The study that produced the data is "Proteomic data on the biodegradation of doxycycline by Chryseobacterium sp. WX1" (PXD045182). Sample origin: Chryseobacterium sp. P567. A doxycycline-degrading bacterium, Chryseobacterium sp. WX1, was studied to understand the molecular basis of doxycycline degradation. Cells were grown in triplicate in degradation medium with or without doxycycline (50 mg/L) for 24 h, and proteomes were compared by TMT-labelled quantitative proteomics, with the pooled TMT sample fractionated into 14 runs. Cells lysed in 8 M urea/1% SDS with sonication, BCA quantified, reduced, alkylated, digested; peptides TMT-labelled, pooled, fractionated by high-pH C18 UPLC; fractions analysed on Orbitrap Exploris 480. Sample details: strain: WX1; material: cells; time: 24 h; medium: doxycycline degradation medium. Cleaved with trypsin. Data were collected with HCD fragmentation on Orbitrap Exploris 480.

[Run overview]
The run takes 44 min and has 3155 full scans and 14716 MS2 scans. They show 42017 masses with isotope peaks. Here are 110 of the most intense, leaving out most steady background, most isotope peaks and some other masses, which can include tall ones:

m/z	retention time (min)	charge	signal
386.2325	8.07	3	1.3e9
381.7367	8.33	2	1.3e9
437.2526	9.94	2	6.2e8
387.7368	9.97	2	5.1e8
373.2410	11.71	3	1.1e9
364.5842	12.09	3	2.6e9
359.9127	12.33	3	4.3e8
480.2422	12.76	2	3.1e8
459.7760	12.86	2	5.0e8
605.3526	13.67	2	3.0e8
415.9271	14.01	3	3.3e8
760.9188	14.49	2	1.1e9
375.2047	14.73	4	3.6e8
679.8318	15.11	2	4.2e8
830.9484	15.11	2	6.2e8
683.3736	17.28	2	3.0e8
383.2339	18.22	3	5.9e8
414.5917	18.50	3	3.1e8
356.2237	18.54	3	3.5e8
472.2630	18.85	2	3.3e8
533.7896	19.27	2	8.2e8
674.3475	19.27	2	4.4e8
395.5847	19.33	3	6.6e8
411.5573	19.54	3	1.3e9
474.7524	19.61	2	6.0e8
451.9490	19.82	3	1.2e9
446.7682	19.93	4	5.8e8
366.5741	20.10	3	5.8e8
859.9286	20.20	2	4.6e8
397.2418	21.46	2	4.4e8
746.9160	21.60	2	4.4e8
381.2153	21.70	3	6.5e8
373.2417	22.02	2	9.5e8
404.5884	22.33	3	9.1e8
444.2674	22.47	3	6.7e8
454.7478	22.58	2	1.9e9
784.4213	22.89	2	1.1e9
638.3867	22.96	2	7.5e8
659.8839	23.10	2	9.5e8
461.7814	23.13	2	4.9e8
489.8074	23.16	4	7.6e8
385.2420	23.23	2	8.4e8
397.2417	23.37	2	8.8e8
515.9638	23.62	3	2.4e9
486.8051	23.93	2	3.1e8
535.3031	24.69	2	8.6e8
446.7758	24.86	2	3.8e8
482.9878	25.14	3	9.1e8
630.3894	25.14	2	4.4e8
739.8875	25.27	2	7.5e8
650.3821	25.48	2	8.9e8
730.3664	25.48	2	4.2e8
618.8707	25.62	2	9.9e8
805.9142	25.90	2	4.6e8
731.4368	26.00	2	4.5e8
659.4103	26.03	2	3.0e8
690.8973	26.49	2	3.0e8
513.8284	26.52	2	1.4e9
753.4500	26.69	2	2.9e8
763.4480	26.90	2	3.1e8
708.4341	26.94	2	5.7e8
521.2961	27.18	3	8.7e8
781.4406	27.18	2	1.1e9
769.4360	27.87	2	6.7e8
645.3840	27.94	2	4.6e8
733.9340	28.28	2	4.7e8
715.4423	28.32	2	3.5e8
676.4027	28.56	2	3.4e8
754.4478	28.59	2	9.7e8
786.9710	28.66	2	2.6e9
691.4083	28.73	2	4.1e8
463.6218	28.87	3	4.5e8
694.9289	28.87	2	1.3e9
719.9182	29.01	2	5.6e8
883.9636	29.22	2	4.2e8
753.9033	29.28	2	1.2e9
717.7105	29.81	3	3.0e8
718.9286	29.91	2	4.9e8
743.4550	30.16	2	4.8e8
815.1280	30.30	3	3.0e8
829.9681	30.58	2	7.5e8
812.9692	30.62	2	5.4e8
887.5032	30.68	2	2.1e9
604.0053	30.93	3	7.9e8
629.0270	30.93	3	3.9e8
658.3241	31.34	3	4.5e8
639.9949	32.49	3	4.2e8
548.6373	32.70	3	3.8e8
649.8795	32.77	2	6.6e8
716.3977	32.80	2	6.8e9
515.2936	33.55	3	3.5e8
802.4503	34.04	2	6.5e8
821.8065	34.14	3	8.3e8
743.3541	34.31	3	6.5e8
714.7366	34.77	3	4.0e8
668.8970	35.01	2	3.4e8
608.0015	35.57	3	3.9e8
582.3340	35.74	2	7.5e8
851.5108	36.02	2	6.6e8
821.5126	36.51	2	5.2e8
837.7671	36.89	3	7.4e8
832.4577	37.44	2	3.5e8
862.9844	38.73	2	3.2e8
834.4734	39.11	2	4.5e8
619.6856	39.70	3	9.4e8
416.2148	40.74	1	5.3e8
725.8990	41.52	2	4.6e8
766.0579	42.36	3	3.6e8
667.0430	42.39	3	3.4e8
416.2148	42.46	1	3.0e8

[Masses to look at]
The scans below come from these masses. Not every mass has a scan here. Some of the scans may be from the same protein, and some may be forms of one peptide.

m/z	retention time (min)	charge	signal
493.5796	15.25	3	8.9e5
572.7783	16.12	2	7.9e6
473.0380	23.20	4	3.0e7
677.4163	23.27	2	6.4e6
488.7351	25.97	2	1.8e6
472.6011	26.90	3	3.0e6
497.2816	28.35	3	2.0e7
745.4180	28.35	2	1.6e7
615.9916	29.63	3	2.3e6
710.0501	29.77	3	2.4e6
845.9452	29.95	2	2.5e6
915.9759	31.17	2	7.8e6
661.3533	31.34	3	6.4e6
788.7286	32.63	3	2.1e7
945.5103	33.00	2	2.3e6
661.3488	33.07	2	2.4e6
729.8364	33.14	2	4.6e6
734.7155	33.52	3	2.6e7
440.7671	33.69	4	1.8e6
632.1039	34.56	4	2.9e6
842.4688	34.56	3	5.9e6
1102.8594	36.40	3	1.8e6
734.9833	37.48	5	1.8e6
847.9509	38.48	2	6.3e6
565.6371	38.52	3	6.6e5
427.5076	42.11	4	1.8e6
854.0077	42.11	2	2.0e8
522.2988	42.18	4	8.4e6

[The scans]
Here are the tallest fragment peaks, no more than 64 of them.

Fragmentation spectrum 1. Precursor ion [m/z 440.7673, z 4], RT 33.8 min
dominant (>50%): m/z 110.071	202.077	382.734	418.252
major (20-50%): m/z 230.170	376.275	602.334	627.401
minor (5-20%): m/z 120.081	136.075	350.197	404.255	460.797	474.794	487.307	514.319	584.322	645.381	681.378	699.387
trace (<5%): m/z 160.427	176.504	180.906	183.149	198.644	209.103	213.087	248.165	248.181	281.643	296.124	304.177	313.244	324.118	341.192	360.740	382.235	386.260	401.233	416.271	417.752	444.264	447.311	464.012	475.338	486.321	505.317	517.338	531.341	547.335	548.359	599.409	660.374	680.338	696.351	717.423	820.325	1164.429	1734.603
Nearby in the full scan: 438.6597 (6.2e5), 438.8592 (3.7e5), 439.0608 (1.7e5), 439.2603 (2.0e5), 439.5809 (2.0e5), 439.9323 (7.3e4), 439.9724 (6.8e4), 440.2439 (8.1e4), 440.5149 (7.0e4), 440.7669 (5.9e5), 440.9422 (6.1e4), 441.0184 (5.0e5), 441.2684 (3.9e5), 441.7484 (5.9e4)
Likeliest peptide: (tmt)-GGGLIHAIIPD(-h2o)EK(tmt)
Confidence in the match: possible
Also possible: (tmt)-GGGLIHAIIPDE(-h2o)K(tmt) (unlikely)
These differ only in where the modification sits.
Source protein: Taurine catabolism dioxygenase TauD (EU348_10555, A0A411DMK7, Chryseobacterium indologenes)
Annotated peaks, assuming the first: imm(H) (110.071) | int(HA) (209.103) | whole tag (230.170) | int(PD(-h2o)E) (324.118) | y4-H2O++ (341.192) | y4++ (350.197) | y1 (376.275) | b6++ (382.734) | b3 (401.233) | b7++ (418.252) | b8++ (474.794) | a4 (486.321) | y2-H2O (487.307) | y2 (505.317) | b4 (514.319) | b9++ (531.341) | y3-H2O (584.322) | a5 (599.409) | y3 (602.334) | b5 (627.401) | y4-H2O (681.378) | y4 (699.387)

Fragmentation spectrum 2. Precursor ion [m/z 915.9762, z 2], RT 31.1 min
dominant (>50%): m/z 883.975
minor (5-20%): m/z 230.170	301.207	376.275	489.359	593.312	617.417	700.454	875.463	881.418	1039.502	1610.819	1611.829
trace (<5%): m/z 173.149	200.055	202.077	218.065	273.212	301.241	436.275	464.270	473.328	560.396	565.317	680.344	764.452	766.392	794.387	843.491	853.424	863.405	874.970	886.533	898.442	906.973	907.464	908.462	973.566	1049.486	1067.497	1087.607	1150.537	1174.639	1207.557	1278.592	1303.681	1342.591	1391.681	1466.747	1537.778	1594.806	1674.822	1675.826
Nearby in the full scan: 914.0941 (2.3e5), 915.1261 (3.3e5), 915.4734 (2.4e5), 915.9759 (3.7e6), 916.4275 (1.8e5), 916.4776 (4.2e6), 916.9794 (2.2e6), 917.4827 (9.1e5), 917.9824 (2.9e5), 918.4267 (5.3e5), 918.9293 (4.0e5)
Likeliest peptide: (tmt)-AYESNSWM(ox)GALK(tmt)
Confidence in the match: confident
Also possible: none in contention
Source protein: T9SS type A sorting domain-containing protein (EU348_21700, A0A411DTB4, Chryseobacterium indologenes)
Annotated peaks: whole tag (230.170) | a1 (273.212) | b1 (301.207) | y1 (376.275) | a2 (436.275) | b2 (464.270) | y2 (489.359) | y3 (560.396) | a3 (565.317) | b3 (593.312) | y4 (617.417) | b4 (680.344) | y5-CH4SO (700.454) | y5 (764.452) | a5 (766.392) | b5 (794.387) | a6 (853.424) | b6-H2O (863.405) | b6 (881.418) | precursor-CH4SO++ (883.975) | y6-CH4SO (886.533) | precursor-H2O++ (906.973) | precursor-NH3++ (907.464) | y7-CH4SO (973.566) | a7 (1039.502) | b7-H2O (1049.486) | b7 (1067.497) | y8-CH4SO (1087.607) | b8-CH4SO (1150.537) | y9-CH4SO (1174.639) | b9-CH4SO (1207.557) | b10-CH4SO (1278.592) | y10-CH4SO (1303.681) | b10 (1342.591) | b11-CH4SO (1391.681) | y11-CH4SO (1466.747)

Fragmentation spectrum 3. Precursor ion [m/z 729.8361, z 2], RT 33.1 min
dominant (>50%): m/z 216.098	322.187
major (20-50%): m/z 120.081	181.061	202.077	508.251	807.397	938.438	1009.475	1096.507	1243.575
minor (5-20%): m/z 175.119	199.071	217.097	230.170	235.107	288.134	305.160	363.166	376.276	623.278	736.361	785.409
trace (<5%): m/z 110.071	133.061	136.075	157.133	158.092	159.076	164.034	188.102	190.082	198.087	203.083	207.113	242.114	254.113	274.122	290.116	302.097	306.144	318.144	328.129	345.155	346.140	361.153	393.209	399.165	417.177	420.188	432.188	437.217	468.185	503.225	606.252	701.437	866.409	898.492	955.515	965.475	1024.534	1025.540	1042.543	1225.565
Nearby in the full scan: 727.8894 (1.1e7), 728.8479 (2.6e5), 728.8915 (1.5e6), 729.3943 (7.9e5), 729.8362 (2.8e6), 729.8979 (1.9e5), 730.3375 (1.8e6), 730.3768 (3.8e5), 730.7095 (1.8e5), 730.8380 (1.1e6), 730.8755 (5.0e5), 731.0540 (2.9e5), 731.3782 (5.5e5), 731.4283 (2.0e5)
Likeliest peptide: SQFSAMAIDADFR
Confidence in the match: confident
Also possible: none in contention
Source protein: Enoyl-CoA hydratase/isomerase family protein (EU348_20125, A0A411DSQ5, Chryseobacterium indologenes)
Annotated peaks: imm(F) (120.081) | y1-NH3 (158.092) | int(SA) (159.076) | y1 (175.119) | a2 (188.102) | b2-H2O (198.087) | b2-NH3 (199.071) | int(AM) (203.083) | int(FS-CO) (207.113) | b2 (216.098) | int(FS-H2O) (217.097) | int(FS) (235.107) | int(AMA) (274.122) | int(FSA-H2O) (288.134) | int(SAM) (290.116) | int(DAD) (302.097) | y2-NH3 (305.160) | int(FSA) (306.144) | y2 (322.187) | b3-H2O (345.155) | b3-NH3 (346.140) | int(SAMA) (361.153) | b3 (363.166) | y3-NH3 (420.188) | b4-H2O (432.188) | y3 (437.217) | b5-H2O (503.225) | y4 (508.251) | y5-NH3 (606.252) | y5 (623.278) | y6 (736.361) | y7 (807.397) | y8 (938.438) | y9 (1009.475) | y10 (1096.507) | y11-H2O (1225.565) | y11 (1243.575)

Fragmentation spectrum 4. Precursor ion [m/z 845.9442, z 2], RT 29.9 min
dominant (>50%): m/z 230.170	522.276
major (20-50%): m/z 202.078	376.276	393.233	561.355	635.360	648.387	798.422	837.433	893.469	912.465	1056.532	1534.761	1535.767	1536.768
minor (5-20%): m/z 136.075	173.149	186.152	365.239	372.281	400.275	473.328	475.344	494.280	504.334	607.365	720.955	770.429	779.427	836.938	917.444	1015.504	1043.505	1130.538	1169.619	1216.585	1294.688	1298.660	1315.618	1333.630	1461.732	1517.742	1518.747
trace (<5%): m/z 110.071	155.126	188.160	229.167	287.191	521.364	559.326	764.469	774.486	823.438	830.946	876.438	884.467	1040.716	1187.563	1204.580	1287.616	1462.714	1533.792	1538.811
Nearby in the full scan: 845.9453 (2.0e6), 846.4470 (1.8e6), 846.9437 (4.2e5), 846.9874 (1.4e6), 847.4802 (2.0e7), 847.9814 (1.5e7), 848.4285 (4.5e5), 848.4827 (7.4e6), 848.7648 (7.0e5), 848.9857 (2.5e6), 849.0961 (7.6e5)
Likeliest peptide: no reliable match

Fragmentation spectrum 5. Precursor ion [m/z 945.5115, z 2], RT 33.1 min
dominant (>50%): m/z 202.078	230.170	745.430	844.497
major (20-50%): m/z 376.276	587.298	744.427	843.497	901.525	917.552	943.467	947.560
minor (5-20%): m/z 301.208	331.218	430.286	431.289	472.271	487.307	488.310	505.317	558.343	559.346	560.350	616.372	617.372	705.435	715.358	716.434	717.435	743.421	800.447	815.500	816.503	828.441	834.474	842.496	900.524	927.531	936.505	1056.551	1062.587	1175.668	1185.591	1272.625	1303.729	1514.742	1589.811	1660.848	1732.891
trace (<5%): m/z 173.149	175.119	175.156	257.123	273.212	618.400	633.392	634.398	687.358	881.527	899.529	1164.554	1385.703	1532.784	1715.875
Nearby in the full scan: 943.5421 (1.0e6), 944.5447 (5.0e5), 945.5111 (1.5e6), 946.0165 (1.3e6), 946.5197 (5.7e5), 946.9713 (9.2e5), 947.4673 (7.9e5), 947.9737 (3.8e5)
Likeliest peptide: (tmt)-AGNDQIDIESLEK(tmt)
Confidence in the match: confident
Also possible: none in contention
Source protein: Exodeoxyribonuclease III (AOB46_17880, A0A0N0IUP5, Chryseobacterium indologenes)
Annotated peaks: whole tag (230.170) | a1 (273.212) | b1 (301.208) | y1 (376.276) | b3 (472.271) | y2-H2O (487.307) | y2 (505.317) | b4 (587.298) | y3 (618.400) | a5 (687.358) | y4 (705.435) | b5 (715.358) | a6 (800.447) | b6 (828.441) | y5 (834.474) | precursor-H2O++ (936.505) | b7 (943.467) | y6 (947.560) | b8 (1056.551) | y7 (1062.587) | y8 (1175.668) | b9 (1185.591) | b10 (1272.625) | y9 (1303.729) | b11 (1385.703) | b12 (1514.742) | y11 (1532.784) | y12 (1589.811)

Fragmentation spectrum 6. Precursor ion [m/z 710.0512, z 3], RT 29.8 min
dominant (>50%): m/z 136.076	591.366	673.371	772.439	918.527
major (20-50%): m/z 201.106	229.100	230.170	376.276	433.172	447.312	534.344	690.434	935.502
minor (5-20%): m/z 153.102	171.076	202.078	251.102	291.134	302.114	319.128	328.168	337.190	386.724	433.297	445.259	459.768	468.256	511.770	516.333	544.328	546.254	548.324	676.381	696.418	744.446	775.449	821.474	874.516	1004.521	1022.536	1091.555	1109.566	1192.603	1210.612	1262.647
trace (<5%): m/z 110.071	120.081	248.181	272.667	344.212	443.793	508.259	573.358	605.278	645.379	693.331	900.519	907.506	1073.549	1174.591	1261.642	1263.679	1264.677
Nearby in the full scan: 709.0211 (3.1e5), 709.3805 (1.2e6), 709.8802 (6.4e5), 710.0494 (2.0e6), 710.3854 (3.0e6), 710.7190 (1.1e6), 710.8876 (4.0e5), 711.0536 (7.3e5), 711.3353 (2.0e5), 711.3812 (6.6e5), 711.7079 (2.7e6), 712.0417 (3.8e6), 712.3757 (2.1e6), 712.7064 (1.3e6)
Likeliest peptide: (tmt)-NTVEVYSSTPMVGSAK(tmt)
Confidence in the match: confident
Also possible: none in contention
Source protein: Hemin receptor (EU348_08330, A0A411DLN4, Chryseobacterium indologenes)
Annotated peaks: imm(Y) (136.076) | int(PM-CO) (201.106) | int(PM) (229.100) | whole tag (230.170) | int(YS) (251.102) | int(PMV) (328.168) | b1 (344.212) | y1 (376.276) | b2 (445.259) | y2 (447.312) | y7++ (459.768) | a3 (516.333) | y3 (534.344) | b3 (544.328) | y4-H2O (573.358) | y4 (591.366) | a4 (645.379) | b4 (673.371) | y5 (690.434) | a5 (744.446) | b5 (772.439) | y6 (821.474) | y7-H2O (900.519) | a6 (907.506) | y7 (918.527) | b6 (935.502) | b7-H2O (1004.521) | b7 (1022.536) | b8-H2O (1091.555) | b8 (1109.566) | b9-H2O (1192.603) | b9 (1210.612)

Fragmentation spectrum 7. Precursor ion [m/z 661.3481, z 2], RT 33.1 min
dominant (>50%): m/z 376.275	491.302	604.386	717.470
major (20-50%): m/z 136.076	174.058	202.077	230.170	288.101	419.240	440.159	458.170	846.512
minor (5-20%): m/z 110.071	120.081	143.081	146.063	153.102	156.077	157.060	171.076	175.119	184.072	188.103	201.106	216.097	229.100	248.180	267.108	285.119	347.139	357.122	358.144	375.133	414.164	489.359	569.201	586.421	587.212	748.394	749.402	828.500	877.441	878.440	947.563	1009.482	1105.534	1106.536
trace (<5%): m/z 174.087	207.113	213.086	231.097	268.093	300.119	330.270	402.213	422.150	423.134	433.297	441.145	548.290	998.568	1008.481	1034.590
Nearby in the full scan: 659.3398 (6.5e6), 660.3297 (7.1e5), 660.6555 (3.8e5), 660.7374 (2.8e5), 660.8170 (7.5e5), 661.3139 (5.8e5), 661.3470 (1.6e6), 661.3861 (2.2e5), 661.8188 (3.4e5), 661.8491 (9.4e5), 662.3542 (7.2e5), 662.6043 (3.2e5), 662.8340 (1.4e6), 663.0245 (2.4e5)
Likeliest peptide: (ac)-MNSTEILDK(tmt)
Confidence in the match: confident
Also possible: none in contention
Source protein: Taurine catabolism dioxygenase TauD (EU348_10555, A0A411DMK7, Chryseobacterium indologenes)
Annotated peaks: a1 (146.063) | b1 (174.058) | int(TE-H2O) (213.086) | whole tag (230.170) | int(TE) (231.097) | b2 (288.101) | a3 (347.139) | b3-H2O (357.122) | b3 (375.133) | y1 (376.275) | b4-H2O (458.170) | y2 (491.302) | b5-H2O (587.212) | y3 (604.386) | y4 (717.470) | y5-H2O (828.500) | y5 (846.512) | y6 (947.563) | y7 (1034.590)

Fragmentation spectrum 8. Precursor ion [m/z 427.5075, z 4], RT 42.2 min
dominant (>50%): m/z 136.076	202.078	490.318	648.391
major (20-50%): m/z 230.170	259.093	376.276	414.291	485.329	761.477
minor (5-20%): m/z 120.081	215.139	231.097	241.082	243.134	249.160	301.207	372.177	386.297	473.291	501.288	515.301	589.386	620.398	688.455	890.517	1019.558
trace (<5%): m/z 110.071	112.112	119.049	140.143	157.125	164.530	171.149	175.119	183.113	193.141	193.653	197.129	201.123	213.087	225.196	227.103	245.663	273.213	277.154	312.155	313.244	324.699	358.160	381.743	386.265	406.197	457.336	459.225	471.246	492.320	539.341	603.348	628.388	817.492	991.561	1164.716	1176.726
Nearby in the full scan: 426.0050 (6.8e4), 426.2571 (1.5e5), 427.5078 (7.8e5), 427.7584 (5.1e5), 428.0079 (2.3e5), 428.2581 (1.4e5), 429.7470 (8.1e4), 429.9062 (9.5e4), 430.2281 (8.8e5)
Likeliest peptide: (tmt)-AIAYIEEVVNK(tmt)
Confidence in the match: confident
Also possible: none in contention
Source protein: Acyl carrier protein (acpP, A0A0N0IUJ0, Chryseobacterium indologenes)
Annotated peaks: imm(Y) (136.076) | int(IE-CO) (215.139) | whole tag (230.170) | int(EE-CO) (231.097) | int(EE-H2O) (241.082) | int(IE) (243.134) | y2++ (245.663) | int(YI-CO) (249.160) | int(EE) (259.093) | a1 (273.213) | int(YI) (277.154) | b1 (301.207) | int(EEV) (358.160) | int(IEE) (372.177) | y1 (376.276) | a2 (386.297) | int(YIE) (406.197) | b2 (414.291) | a3 (457.336) | int(IEEV) (471.246) | y2-NH3 (473.291) | b3 (485.329) | y2 (490.318) | y3 (589.386) | a4 (620.398) | b4 (648.391) | y4 (688.455) | b5 (761.477) | y5 (817.492) | b6 (890.517) | a7 (991.561) | b7 (1019.558)

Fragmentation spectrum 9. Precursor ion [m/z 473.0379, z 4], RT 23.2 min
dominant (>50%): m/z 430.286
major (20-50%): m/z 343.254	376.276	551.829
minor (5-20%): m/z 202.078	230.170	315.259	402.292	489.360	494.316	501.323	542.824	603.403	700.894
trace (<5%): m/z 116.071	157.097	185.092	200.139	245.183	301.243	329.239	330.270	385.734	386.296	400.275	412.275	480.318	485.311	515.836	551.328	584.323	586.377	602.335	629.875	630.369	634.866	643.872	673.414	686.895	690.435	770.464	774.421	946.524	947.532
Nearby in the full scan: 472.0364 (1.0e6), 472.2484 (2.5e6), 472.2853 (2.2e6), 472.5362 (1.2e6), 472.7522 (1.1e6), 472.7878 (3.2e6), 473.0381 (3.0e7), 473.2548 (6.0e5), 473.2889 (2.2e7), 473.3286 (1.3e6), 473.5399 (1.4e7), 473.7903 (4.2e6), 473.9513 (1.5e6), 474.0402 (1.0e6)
Likeliest peptide: (tmt)-VTAEK(tmt)DPSNLK(tmt)
Confidence in the match: confident
Also possible: none in contention
Source protein: Glyceraldehyde-3-phosphate dehydrogenase (gap, A0A411DKE2, Chryseobacterium indologenes)
Annotated peaks: int(PS-CO) (157.097) | int(PS) (185.092) | whole tag (230.170) | y2++ (245.183) | a1 (301.243) | b1 (329.239) | y1 (376.276) | y5-NH3++ (385.734) | a2 (402.292) | b2-H2O (412.275) | b2 (430.286) | b5-H2O++ (485.311) | y2 (489.360) | b5++ (494.316) | b3 (501.323) | b6-H2O++ (542.824) | b6++ (551.829) | int(EK(tmt)D-H2O) (584.323) | y3-NH3 (586.377) | int(EK(tmt)D) (602.335) | y3 (603.403) | b4 (630.369) | b8-H2O++ (634.866) | b8++ (643.872) | y4-NH3 (673.414) | y4 (690.435) | b9++ (700.894) | y5-NH3 (770.464)

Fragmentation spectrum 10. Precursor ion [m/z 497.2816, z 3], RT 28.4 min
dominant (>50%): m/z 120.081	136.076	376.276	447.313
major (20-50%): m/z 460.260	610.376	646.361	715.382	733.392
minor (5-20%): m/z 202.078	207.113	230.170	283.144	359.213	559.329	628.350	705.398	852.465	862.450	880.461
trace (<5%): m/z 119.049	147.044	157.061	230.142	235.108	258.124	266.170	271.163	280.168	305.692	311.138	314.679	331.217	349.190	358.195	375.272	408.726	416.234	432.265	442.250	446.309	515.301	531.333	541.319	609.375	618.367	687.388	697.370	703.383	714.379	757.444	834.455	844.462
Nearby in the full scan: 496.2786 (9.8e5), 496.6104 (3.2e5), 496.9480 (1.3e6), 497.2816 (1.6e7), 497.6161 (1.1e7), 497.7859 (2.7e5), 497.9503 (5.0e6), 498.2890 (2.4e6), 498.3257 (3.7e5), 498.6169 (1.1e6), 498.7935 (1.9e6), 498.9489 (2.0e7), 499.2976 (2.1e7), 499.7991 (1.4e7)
Likeliest peptide: (tmt)-ETVSSFYAK(tmt)
Confidence in the match: confident
Also possible: none in contention
Source protein: SbsA Ig-like domain-containing protein (EU348_13095, A0A411DNW9, Chryseobacterium indologenes)
Annotated peaks: imm(F) (120.081) | imm(Y) (136.076) | int(SF-CO) (207.113) | whole tag (230.170) | int(SF) (235.108) | int(FY-CO) (283.144) | y3++ (305.692) | int(FY) (311.138) | a1 (331.217) | b1 (359.213) | y1 (376.276) | a2 (432.265) | b2-H2O (442.250) | y2 (447.313) | b2 (460.260) | a3 (531.333) | b3-H2O (541.319) | b3 (559.329) | y3 (610.376) | a4 (618.367) | b4-H2O (628.350) | b4 (646.361) | a5 (705.398) | b5-H2O (715.382) | b5 (733.392) | y4 (757.444) | a6 (852.465) | b6-H2O (862.450) | b6 (880.461)

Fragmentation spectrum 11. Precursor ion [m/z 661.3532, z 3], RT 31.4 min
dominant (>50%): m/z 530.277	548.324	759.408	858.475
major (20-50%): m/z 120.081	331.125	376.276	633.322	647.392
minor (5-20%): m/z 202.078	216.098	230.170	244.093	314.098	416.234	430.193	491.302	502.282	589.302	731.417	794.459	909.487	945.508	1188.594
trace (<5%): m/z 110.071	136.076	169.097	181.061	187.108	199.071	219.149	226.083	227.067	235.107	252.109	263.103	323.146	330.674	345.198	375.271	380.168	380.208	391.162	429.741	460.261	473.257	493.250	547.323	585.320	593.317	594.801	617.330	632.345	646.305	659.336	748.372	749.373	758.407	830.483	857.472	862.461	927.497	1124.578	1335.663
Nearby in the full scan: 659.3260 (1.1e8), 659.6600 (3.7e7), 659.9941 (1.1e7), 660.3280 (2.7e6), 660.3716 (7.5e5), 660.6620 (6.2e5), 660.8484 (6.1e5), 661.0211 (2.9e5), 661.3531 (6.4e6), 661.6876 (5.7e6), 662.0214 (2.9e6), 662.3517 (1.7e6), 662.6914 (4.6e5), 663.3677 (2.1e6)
Likeliest peptide: (tmt)-TEEAVVSQDFVGDK(tmt)
Confidence in the match: confident
Also possible: none in contention
Source protein: Glyceraldehyde-3-phosphate dehydrogenase (gap, A0A411DKE2, Chryseobacterium indologenes)
Annotated peaks: imm(F) (120.081) | int(VS-H2O) (169.097) | int(VS) (187.108) | int(SQ) (216.098) | whole tag (230.170) | int(DF-CO) (235.107) | int(QD) (244.093) | int(DF) (263.103) | int(SQD) (331.125) | y1 (376.276) | int(QDF) (391.162) | int(VSQD) (430.193) | b2 (460.261) | y2 (491.302) | y3 (548.324) | b3 (589.302) | y4 (647.392) | a5 (731.417) | b5 (759.408) | y5 (794.459) | a6 (830.483) | b6 (858.475) | y6 (909.487) | b7-H2O (927.497) | b7 (945.508) | y8 (1124.578) | b9 (1188.594) | b10 (1335.663)

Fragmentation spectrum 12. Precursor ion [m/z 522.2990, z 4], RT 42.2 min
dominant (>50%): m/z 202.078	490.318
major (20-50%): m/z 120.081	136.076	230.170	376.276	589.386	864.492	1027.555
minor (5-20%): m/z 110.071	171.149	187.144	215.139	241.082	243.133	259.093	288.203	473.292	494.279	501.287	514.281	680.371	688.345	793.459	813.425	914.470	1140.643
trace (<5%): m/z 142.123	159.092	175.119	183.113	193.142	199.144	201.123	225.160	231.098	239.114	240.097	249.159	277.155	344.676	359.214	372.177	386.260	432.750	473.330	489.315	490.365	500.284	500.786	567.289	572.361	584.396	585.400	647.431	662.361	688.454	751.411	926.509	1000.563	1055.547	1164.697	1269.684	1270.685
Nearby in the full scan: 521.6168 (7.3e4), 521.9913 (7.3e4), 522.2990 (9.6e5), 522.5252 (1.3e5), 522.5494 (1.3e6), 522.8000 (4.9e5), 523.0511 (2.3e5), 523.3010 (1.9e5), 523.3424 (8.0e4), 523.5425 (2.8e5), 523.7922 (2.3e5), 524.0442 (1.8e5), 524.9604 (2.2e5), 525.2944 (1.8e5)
Compared with scan 8, this peptide measures about 379.17 Da heavier. Recurring here: that scan's y1, y2, y3 and y4. Moved by the same mass: that scan's b1 to 680.371 (b7 here), b2 to 793.459 (b8 here), b3 to 864.492 (b9 here), b4 to 1027.555 (b10 here), b5 to 1140.643 (b11 here).
Likeliest peptide: ITTVGHAIAYIEEVVNK(tmt)
Confidence in the match: confident
Also possible: none in contention
Source protein: Acyl carrier protein (acpP, A0A0N0IUJ0, Chryseobacterium indologenes)
Annotated peaks: imm(H) (110.071) | imm(Y) (136.076) | int(VV-CO) (171.149) | int(TV-H2O) (183.113) | a2 (187.144) | int(VV) (199.144) | int(TV) (201.123) | b2 (215.139) | whole tag (230.170) | int(EE-CO) (231.098) | int(EE-H2O) (241.082) | int(IE) (243.133) | int(YI-CO) (249.159) | int(EE) (259.093) | int(YI) (277.155) | int(IEE) (372.177) | y1 (376.276) | b9++ (432.750) | y2-NH3 (473.292) | y2 (490.318) | b10++ (514.281) | y3-NH3 (572.361) | y3 (589.386) | b7-H2O (662.361) | b7 (680.371) | y4 (688.454) | b8 (793.459) | b9 (864.492) | b10 (1027.555) | b11 (1140.643) | b12 (1269.684) | b12 isotope (1270.685)

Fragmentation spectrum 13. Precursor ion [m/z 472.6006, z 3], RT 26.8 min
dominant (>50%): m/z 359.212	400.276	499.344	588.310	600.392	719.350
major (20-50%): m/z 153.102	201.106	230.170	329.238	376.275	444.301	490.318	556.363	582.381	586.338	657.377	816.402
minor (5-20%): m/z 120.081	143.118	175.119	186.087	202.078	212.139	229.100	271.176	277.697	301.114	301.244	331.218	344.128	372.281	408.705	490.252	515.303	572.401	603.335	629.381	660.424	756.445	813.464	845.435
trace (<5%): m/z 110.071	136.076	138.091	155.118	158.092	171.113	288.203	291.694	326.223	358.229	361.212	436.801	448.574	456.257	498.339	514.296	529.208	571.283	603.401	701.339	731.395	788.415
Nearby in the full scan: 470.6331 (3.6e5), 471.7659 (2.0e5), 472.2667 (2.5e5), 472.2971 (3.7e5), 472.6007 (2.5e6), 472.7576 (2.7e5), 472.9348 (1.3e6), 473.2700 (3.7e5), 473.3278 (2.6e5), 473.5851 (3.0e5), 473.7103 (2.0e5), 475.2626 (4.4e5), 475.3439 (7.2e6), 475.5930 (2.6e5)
Likeliest peptide: (tmt)-VAVTPMN(deam)GQIR
Confidence in the match: probable
Also possible: (tmt)-VAVTPMNGQ(deam)IR (unlikely)
These differ only in where the modification sits.
Source protein: FAD-dependent oxidoreductase (EG352_03665, A0AAD1DUC0, Chryseobacterium indologenes)
Annotated peaks, assuming the first: int(AV-CO) (143.118) | y1-NH3 (158.092) | int(AV) (171.113) | y1 (175.119) | int(GQ) (186.087) | int(PM-CO) (201.106) | int(PM) (229.100) | whole tag (230.170) | y2-NH3 (271.176) | y2 (288.203) | int(N(deam)GQ) (301.114) | a1 (301.244) | b1 (329.238) | int(PMN(deam)) (344.128) | a2 (372.281) | b2 (400.276) | y7++ (408.705) | y4-NH3 (456.257) | b3 (499.344) | int(PMN(deam)GQ) (529.208) | y5-NH3 (571.283) | a4 (572.401) | b4-H2O (582.381) | y5 (588.310) | b4 (600.392) | y6 (719.350) | y7 (816.402)

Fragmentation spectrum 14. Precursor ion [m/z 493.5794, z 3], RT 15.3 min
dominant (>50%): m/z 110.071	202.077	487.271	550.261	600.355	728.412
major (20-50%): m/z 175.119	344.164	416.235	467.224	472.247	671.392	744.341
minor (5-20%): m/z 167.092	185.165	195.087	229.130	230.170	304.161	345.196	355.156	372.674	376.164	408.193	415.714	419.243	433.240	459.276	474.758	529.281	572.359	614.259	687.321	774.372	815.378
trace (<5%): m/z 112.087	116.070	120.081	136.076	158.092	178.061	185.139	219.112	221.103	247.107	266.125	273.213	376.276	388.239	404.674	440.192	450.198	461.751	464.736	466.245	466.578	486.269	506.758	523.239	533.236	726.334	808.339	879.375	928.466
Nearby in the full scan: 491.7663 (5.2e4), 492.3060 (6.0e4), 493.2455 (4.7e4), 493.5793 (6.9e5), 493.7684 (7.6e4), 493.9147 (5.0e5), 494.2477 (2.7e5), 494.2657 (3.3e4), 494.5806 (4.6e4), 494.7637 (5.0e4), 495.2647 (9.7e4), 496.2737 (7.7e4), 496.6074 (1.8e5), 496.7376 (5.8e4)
Likeliest peptide: (tmt)-DAALAGHM(ox)YER
Confidence in the match: confident
Also possible: none in contention
Source protein: Hemin receptor (EU348_08330, A0A411DLN4, Chryseobacterium indologenes)
Annotated peaks: imm(H) (110.071) | imm(R-NH3) (112.087) | imm(Y) (136.076) | y1-NH3 (158.092) | int(GH-CO) (167.092) | y1 (175.119) | int(GH) (195.087) | whole tag (230.170) | int(AGH) (266.125) | y2 (304.161) | y5-CH4SO++ (344.164) | b1 (345.196) | y6-CH4SO++ (372.674) | y5++ (376.164) | a2 (388.239) | y6++ (404.674) | y7-CH4SO++ (408.193) | b2 (416.235) | b7++ (433.240) | y7++ (440.192) | y3-NH3 (450.198) | a3 (459.276) | y3 (467.224) | precursor-CH4SO+++ (472.247) | b3 (487.271) | b8++ (506.758) | y4-CH4SO (550.261) | a4 (572.359) | b4 (600.355) | y4 (614.259) | b5 (671.392) | y5-CH4SO (687.321) | b6 (728.412) | y6-CH4SO (744.341) | y6 (808.339) | y7-CH4SO (815.378) | y7 (879.375) | y8-CH4SO (928.466)

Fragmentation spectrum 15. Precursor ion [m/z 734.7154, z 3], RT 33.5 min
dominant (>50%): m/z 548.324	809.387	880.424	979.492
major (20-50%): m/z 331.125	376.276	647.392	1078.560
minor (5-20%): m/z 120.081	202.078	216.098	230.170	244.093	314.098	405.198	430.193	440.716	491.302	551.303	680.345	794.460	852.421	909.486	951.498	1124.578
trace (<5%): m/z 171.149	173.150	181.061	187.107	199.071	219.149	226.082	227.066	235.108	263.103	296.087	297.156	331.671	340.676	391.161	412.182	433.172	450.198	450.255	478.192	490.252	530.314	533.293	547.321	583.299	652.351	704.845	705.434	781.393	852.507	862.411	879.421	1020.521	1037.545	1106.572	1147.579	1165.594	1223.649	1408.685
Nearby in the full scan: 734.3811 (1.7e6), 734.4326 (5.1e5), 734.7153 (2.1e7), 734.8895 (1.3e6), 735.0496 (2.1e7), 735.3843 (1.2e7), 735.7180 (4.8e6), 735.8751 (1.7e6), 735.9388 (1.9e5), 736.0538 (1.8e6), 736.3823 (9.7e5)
Relative to scan 11, the neutral mass is about 220.09 Da heavier. Recurring here: scan 11's y1, y2, y3, y4, y5, y6 and y8. Moved by the same mass: that scan's b2 to 680.345 (b4 here), b3 to 809.387 (b5 here), b5 to 979.492 (b7 here), b6 to 1078.560 (b8 here), b7 to 1165.594 (b9 here).
Likeliest peptide: (tmt)-GYTEEAVVSQDFVGDK(tmt)
Confidence in the match: confident
Also possible: none in contention
Source protein: Glyceraldehyde-3-phosphate dehydrogenase (gap, A0A411DKE2, Chryseobacterium indologenes)
Annotated peaks: imm(F) (120.081) | int(VS) (187.107) | int(SQ) (216.098) | whole tag (230.170) | int(DF-CO) (235.108) | int(QD) (244.093) | int(DF) (263.103) | int(SQD) (331.125) | y1 (376.276) | int(QDF) (391.161) | int(VSQD) (430.193) | b2 (450.255) | int(SQDF) (478.192) | y2 (491.302) | y3-H2O (530.314) | b3-H2O (533.293) | y3 (548.324) | b3 (551.303) | y4 (647.392) | a4 (652.351) | b4 (680.345) | a5 (781.393) | y5 (794.460) | b5 (809.387) | b6-H2O (862.411) | b6 (880.424) | y6 (909.486) | a7 (951.498) | b7 (979.492) | y7-NH3 (1020.521) | y7 (1037.545) | b8 (1078.560) | y8-H2O (1106.572) | y8 (1124.578) | b9-H2O (1147.579) | b9 (1165.594) | y9 (1223.649) | b11 (1408.685)

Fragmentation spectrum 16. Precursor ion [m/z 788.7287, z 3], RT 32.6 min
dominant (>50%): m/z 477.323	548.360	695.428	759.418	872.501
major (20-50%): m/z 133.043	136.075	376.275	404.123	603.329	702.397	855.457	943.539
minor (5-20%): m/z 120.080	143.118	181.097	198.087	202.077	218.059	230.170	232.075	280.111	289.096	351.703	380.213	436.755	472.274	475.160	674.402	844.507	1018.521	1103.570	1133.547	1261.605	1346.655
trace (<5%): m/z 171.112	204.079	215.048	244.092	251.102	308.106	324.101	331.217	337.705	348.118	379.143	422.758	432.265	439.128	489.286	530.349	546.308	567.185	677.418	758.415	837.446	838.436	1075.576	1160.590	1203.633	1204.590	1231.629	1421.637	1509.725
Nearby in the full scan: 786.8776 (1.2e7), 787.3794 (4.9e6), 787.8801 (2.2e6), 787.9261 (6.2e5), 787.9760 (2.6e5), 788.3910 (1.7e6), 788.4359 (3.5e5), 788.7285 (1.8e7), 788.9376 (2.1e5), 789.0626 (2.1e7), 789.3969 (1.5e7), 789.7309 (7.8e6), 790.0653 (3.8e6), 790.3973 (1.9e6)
Likeliest peptide: (tmt)-TTGGGVGIAC(cam)GADYC(cam)FATK(tmt)
Confidence in the match: confident
Also possible: none in contention
Source protein: Enoyl-CoA hydratase/isomerase family protein (EU348_20125, A0A411DSQ5, Chryseobacterium indologenes)
Annotated peaks: imm(F) (120.080) | imm(C(cam)) (133.043) | imm(Y) (136.075) | int(GI-CO) (143.118) | int(GI) (171.112) | int(AC(cam)-CO) (204.079) | int(C(cam)G) (218.059) | whole tag (230.170) | int(AC(cam)) (232.075) | int(GAD) (244.092) | int(C(cam)F-CO) (280.111) | int(AC(cam)G) (289.096) | int(C(cam)F) (308.106) | int(YC(cam)) (324.101) | b1 (331.217) | y1 (376.275) | int(C(cam)FA) (379.143) | int(C(cam)GAD) (404.123) | b2 (432.265) | int(DYC(cam)) (439.128) | y2 (477.323) | b3 (489.286) | y3-H2O (530.349) | b4 (546.308) | y3 (548.360) | b5 (603.329) | a6 (674.402) | y4-H2O (677.418) | y4 (695.428) | b6 (702.397) | b7 (759.418) | y5-H2O (837.446) | y5-NH3 (838.436) | a8 (844.507) | y5 (855.457) | b8 (872.501) | b9 (943.539) | y6 (1018.521) | a10 (1075.576) | b10 (1103.570) | y7 (1133.547) | b11 (1160.590) | a12 (1203.633) | y8 (1204.590) | b12 (1231.629) | y9 (1261.605) | b13 (1346.655) | y10 (1421.637) | b14 (1509.725)

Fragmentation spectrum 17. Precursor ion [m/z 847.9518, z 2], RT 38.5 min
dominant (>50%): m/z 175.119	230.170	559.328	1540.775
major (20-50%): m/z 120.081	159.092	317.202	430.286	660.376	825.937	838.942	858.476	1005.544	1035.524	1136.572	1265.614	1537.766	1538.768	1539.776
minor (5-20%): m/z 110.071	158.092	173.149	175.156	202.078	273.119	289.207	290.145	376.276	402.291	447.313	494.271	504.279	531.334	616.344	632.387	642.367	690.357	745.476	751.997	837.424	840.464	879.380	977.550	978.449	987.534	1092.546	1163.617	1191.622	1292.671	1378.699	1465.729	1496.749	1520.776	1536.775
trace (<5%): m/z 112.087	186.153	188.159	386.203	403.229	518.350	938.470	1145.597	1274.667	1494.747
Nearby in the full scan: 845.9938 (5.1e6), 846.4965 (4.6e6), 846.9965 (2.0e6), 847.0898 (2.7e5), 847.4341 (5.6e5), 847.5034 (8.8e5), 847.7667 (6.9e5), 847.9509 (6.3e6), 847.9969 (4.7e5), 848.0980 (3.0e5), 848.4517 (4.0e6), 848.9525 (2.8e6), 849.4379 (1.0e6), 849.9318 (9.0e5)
Likeliest peptide: (tmt)-SLETPTFWTIDR
Confidence in the match: confident
Also possible: none in contention
Source protein: Hemin receptor (EU348_08330, A0A411DLN4, Chryseobacterium indologenes)
Annotated peaks: imm(R-NH3) (112.087) | imm(F) (120.081) | y1-NH3 (158.092) | imm(W) (159.092) | y1 (175.119) | whole tag (230.170) | y2-NH3 (273.119) | a1 (289.207) | y2 (290.145) | b1 (317.202) | y3-NH3 (386.203) | a2 (402.291) | y3 (403.229) | b2 (430.286) | y4 (504.279) | a3 (531.334) | b3 (559.328) | b4-H2O (642.367) | b4 (660.376) | y5 (690.357) | y6 (837.424) | precursor-H2O++ (838.942) | b6-H2O (840.464) | b6 (858.476) | y7 (938.470) | a7 (977.550) | b7-H2O (987.534) | b7 (1005.544) | y8 (1035.524) | y9 (1136.572) | b8 (1191.622) | y10 (1265.614) | b9-H2O (1274.667) | b9 (1292.671) | y11 (1378.699) | b11 (1520.776)

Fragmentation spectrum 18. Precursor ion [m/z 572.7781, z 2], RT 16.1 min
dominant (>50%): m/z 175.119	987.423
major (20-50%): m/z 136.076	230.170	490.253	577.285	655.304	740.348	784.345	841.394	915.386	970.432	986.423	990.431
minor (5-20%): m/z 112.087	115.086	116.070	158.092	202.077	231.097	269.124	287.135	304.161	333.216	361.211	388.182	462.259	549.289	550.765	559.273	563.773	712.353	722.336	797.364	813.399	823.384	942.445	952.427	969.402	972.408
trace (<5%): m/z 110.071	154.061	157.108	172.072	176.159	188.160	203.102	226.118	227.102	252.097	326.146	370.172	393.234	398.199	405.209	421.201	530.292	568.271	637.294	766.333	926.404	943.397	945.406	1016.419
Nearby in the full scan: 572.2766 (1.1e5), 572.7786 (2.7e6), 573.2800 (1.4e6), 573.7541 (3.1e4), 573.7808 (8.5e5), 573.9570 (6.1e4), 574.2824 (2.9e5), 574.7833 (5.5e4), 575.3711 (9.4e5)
Likeliest peptide: (tmt)-MESYTER
Confidence in the match: confident
Also possible: none in contention
Source protein: NAD-dependent epimerase/dehydratase family protein (EU348_09110, A0A411DLU0, Chryseobacterium indologenes)
Annotated peaks: imm(R-NH3) (112.087) | imm(Y) (136.076) | y1-H2O (157.108) | y1-NH3 (158.092) | y1 (175.119) | int(TE-CO) (203.102) | whole tag (230.170) | int(TE) (231.097) | y2-NH3 (287.135) | y2 (304.161) | a1 (333.216) | b1 (361.211) | y3-NH3 (388.182) | y3 (405.209) | a2 (462.259) | b2 (490.253) | a3 (549.289) | b3-H2O (559.273) | precursor-H2O++ (563.773) | y4 (568.271) | b3 (577.285) | y5-H2O (637.294) | y5 (655.304) | a4 (712.353) | b4-H2O (722.336) | b4 (740.348) | y6-H2O (766.333) | y6 (784.345) | a5 (813.399) | b5-H2O (823.384) | b5 (841.394) | a6 (942.445) | b6-H2O (952.427) | b6 (970.432)

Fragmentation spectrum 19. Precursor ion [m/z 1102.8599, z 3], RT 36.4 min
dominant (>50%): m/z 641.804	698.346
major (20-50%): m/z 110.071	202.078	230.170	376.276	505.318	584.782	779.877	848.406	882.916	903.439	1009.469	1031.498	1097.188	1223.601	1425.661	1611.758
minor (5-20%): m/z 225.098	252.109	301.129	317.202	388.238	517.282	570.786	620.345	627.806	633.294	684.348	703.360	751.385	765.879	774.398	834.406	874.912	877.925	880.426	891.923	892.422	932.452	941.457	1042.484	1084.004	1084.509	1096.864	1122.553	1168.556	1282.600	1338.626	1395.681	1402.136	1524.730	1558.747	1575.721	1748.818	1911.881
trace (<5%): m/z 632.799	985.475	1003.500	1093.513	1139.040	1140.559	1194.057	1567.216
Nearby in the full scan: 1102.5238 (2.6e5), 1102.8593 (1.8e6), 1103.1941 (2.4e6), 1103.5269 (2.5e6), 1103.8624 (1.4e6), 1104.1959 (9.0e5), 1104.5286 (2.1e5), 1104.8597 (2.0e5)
Likeliest peptide: (tmt)-SAEWAEQHNIYHSVSDTIEEMDEK(tmt)
Confidence in the match: confident
Also possible: none in contention
Source protein: Enoyl-CoA hydratase/isomerase family protein (EU348_20125, A0A411DSQ5, Chryseobacterium indologenes)
Annotated peaks: imm(H) (110.071) | int(HS) (225.098) | whole tag (230.170) | int(HN) (252.109) | int(YH) (301.129) | b1 (317.202) | y1 (376.276) | b2 (388.238) | y2 (505.318) | b3 (517.282) | b8++ (584.782) | y3 (620.345) | b9-H2O++ (632.799) | b9-NH3++ (633.294) | b9++ (641.804) | b10++ (698.346) | b4 (703.360) | y4 (751.385) | b5 (774.398) | b11++ (779.877) | b12++ (848.406) | y13++ (874.912) | y5 (880.426) | b13-H2O++ (882.916) | b13++ (891.923) | b13++ isotope (892.422) | b6 (903.439) | b14-H2O++ (932.452) | b14++ (941.457) | a7 (1003.500) | y6 (1009.469) | b7 (1031.498) | b16++ (1042.484) | b17-H2O++ (1084.004) | b17-H2O++ isotope (1084.509) | precursor-H2O+++ (1096.864) | precursor-NH3+++ (1097.188) | y7 (1122.553) | a8 (1140.559) | b8 (1168.556) | y18-NH3++ (1194.057) | y8 (1223.601) | b9 (1282.600) | y9 (1338.626) | b10 (1395.681) | y10 (1425.661) | y11 (1524.730) | b11 (1558.747) | y12 (1611.758) | y13 (1748.818) | y14 (1911.881)

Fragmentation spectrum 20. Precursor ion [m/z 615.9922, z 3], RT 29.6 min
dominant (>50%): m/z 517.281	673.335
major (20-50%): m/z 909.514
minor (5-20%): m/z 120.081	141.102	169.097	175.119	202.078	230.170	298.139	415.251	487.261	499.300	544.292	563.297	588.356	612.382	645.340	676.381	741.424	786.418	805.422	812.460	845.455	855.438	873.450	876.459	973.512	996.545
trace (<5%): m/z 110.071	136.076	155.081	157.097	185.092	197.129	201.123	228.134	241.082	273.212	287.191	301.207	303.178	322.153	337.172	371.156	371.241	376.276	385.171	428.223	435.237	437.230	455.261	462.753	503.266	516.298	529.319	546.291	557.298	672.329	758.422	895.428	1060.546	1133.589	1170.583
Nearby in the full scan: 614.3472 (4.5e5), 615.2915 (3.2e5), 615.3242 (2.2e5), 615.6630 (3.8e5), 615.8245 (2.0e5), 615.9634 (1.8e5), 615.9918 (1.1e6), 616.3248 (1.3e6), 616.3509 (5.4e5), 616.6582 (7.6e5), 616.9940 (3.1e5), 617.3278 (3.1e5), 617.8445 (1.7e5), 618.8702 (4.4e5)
Likeliest peptide: (tmt)-GQEELSPAEIQLM(ox)R
Confidence in the match: confident
Also possible: none in contention
Source protein: DNA-binding response regulator (EG352_20430, A0AAD0YZ03, Chryseobacterium indologenes)
Annotated peaks: y1 (175.119) | whole tag (230.170) | b1 (287.191) | int(PAE) (298.139) | y2 (322.153) | y3-CH4SO (371.241) | int(SPAE) (385.171) | b2 (415.251) | y3 (435.237) | y8-CH4SO++ (455.261) | y8++ (487.261) | y4-CH4SO (499.300) | a3 (516.298) | b3 (544.292) | y4 (563.297) | y5-CH4SO (612.382) | a4 (645.340) | b4 (673.335) | y5 (676.381) | y6-CH4SO (741.424) | a5 (758.422) | b5 (786.418) | y6 (805.422) | y7-CH4SO (812.460) | a6 (845.455) | b6-H2O (855.438) | b6 (873.450) | y7 (876.459) | y8-CH4SO (909.514) | y8 (973.512) | y9-CH4SO (996.545) | y9 (1060.546) | b9 (1170.583)

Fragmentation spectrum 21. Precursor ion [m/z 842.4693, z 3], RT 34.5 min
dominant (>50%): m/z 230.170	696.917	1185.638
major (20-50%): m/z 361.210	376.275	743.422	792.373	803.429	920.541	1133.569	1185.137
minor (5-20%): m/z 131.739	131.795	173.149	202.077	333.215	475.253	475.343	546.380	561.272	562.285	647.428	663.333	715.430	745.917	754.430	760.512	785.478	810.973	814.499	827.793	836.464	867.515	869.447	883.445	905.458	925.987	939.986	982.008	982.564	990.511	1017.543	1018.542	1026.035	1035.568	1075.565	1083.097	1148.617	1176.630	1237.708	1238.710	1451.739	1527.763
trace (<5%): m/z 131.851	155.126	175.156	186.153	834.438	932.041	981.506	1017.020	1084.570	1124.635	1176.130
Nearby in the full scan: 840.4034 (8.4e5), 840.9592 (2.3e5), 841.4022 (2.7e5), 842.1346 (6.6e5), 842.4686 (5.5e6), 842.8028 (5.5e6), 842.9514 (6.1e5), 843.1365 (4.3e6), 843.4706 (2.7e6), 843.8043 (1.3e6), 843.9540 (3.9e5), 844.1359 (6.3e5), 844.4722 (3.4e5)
Likeliest peptide: (tmt)-MNSTEILDK(tmt)DC(cam)LTAVK(tmt)
Confidence in the match: confident
Also possible: none in contention
Source protein: Taurine catabolism dioxygenase TauD (EU348_10555, A0A411DMK7, Chryseobacterium indologenes)
Annotated peaks: whole tag (230.170) | a1 (333.215) | b1 (361.210) | y1 (376.275) | b2 (475.253) | y2 (475.343) | y3 (546.380) | b3 (562.285) | y4 (647.428) | b4 (663.333) | y8++ (696.917) | b9++ (745.917) | y9++ (754.430) | y5 (760.512) | b5 (792.373) | b10++ (803.429) | y10++ (810.973) | precursor-H2O+++ (836.464) | y11++ (867.515) | b11++ (883.445) | b6 (905.458) | y6 (920.541) | y12++ (932.041) | b12++ (939.986) | b13-H2O++ (981.506) | b13-H2O++ isotope (982.008) | y13++ (982.564) | b13++ (990.511) | b14-H2O++ (1017.020) | b7 (1018.542) | b14++ (1026.035) | y7 (1035.568) | b15++ (1075.565) | y15++ (1083.097) | b8 (1133.569)

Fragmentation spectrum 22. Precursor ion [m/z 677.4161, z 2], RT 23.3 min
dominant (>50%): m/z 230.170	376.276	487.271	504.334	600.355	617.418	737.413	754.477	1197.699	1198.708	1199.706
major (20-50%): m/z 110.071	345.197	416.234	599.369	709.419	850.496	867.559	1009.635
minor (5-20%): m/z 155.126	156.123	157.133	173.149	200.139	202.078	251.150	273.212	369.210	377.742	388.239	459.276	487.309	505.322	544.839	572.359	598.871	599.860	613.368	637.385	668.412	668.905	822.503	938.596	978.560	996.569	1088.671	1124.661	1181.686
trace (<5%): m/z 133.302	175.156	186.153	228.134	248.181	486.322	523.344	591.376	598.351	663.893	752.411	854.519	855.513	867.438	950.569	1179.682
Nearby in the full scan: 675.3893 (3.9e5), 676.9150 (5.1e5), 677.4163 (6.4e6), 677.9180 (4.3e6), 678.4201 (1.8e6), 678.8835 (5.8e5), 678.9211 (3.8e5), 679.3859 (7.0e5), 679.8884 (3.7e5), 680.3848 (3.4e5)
Likeliest peptide: (tmt)-DAALHLQK(tmt)
Confidence in the match: confident
Also possible: none in contention
Source protein: Taurine catabolism dioxygenase TauD (EU348_10555, A0A411DMK7, Chryseobacterium indologenes)
Annotated peaks: imm(H) (110.071) | whole tag (230.170) | int(LH) (251.150) | b1 (345.197) | b5++ (369.210) | y1 (376.276) | y4++ (377.742) | a2 (388.239) | b2 (416.234) | a3 (459.276) | y2-H2O (486.322) | b3 (487.271) | y2-NH3 (487.309) | y2 (504.334) | y7++ (505.322) | a4 (572.359) | b4 (600.355) | y3 (617.418) | precursor-H2O++ (668.412) | precursor-NH3++ (668.905) | a5 (709.419) | b5 (737.413) | y4 (754.477) | a6 (822.503) | b6 (850.496) | y5 (867.559) | y6 (938.596) | b7 (978.560) | y7 (1009.635)

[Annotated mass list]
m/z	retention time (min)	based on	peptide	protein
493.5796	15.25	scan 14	(tmt)-DAALAGHM(ox)YER	Hemin receptor (A0A411DLN4)
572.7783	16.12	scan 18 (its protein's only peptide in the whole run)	(tmt)-MESYTER	NAD-dependent epimerase/dehydratase family protein (A0A411DLU0) (rests on one peptide)
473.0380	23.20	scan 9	(tmt)-VTAEK(tmt)DPSNLK(tmt)	gap
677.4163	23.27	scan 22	(tmt)-DAALHLQK(tmt)	Taurine catabolism dioxygenase TauD (A0A411DMK7)
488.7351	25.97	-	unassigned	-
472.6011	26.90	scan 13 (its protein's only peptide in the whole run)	(tmt)-VAVTPMN(deam)GQIR (site uncertain)	FAD-dependent oxidoreductase (A0AAD1DUC0) (rests on one peptide)
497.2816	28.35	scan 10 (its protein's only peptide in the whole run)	(tmt)-ETVSSFYAK(tmt)	SbsA Ig-like domain-containing protein (A0A411DNW9) (rests on one peptide)
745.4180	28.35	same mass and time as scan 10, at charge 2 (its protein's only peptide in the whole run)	(tmt)-ETVSSFYAK(tmt)	SbsA Ig-like domain-containing protein (A0A411DNW9) (rests on one peptide)
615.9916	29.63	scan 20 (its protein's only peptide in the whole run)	(tmt)-GQEELSPAEIQLM(ox)R	DNA-binding response regulator (A0AAD0YZ03) (rests on one peptide)
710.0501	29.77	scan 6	(tmt)-NTVEVYSSTPMVGSAK(tmt)	Hemin receptor (A0A411DLN4)
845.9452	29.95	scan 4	unassigned	-
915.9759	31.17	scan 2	(tmt)-AYESNSWM(ox)GALK(tmt)	T9SS type A sorting domain-containing protein (A0A411DTB4)
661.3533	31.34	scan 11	(tmt)-TEEAVVSQDFVGDK(tmt)	gap
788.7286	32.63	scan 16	(tmt)-TTGGGVGIAC(cam)GADYC(cam)FATK(tmt)	Enoyl-CoA hydratase/isomerase family protein (A0A411DSQ5)
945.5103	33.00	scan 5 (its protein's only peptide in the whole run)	(tmt)-AGNDQIDIESLEK(tmt)	Exodeoxyribonuclease III (A0A0N0IUP5) (rests on one peptide)
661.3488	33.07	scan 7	(ac)-MNSTEILDK(tmt)	Taurine catabolism dioxygenase TauD (A0A411DMK7)
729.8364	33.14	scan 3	SQFSAMAIDADFR	Enoyl-CoA hydratase/isomerase family protein (A0A411DSQ5)
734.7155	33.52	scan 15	(tmt)-GYTEEAVVSQDFVGDK(tmt)	gap
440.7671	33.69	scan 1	(tmt)-GGGLIHAIIPD(-h2o)EK(tmt) (site uncertain)	Taurine catabolism dioxygenase TauD (A0A411DMK7)
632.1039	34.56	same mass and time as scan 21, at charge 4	(tmt)-MNSTEILDK(tmt)DC(cam)LTAVK(tmt)	Taurine catabolism dioxygenase TauD (A0A411DMK7)
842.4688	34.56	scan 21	(tmt)-MNSTEILDK(tmt)DC(cam)LTAVK(tmt)	Taurine catabolism dioxygenase TauD (A0A411DMK7)
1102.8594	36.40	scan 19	(tmt)-SAEWAEQHNIYHSVSDTIEEMDEK(tmt)	Enoyl-CoA hydratase/isomerase family protein (A0A411DSQ5)
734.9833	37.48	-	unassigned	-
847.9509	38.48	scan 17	(tmt)-SLETPTFWTIDR	Hemin receptor (A0A411DLN4)
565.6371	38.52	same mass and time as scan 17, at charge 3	(tmt)-SLETPTFWTIDR	Hemin receptor (A0A411DLN4)
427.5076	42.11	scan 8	(tmt)-AIAYIEEVVNK(tmt)	acpP
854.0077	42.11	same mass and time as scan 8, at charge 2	(tmt)-AIAYIEEVVNK(tmt)	acpP
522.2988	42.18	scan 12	ITTVGHAIAYIEEVVNK(tmt)	acpP

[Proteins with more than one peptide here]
- Scans 1, 7, 21 and 22: 4 peptides of Taurine catabolism dioxygenase TauD (EU348_10555, A0A411DMK7, Chryseobacterium indologenes). These scans cover residues 1-16, 34-41 and 141-153 of its 365 residues.
- Scans 3, 16 and 19: 3 peptides of Enoyl-CoA hydratase/isomerase family protein (EU348_20125, A0A411DSQ5, Chryseobacterium indologenes). These scans cover residues 107-125 and 154-190 of its 254 residues.
- Scans 6, 14 and 17: 3 peptides of Hemin receptor (EU348_08330, A0A411DLN4, Chryseobacterium indologenes). These scans cover residues 27-42, 159-169 and 253-264 of its 469 residues.
- Scans 8 and 12: 2 peptides of Acyl carrier protein (acpP, A0A0N0IUJ0, Chryseobacterium indologenes). These scans cover residues 63-79 of its 79 residues.
- Scans 9, 11 and 15: 3 peptides of Glyceraldehyde-3-phosphate dehydrogenase (gap, A0A411DKE2, Chryseobacterium indologenes). These scans cover residues 75-85 and 275-290 of its 334 residues.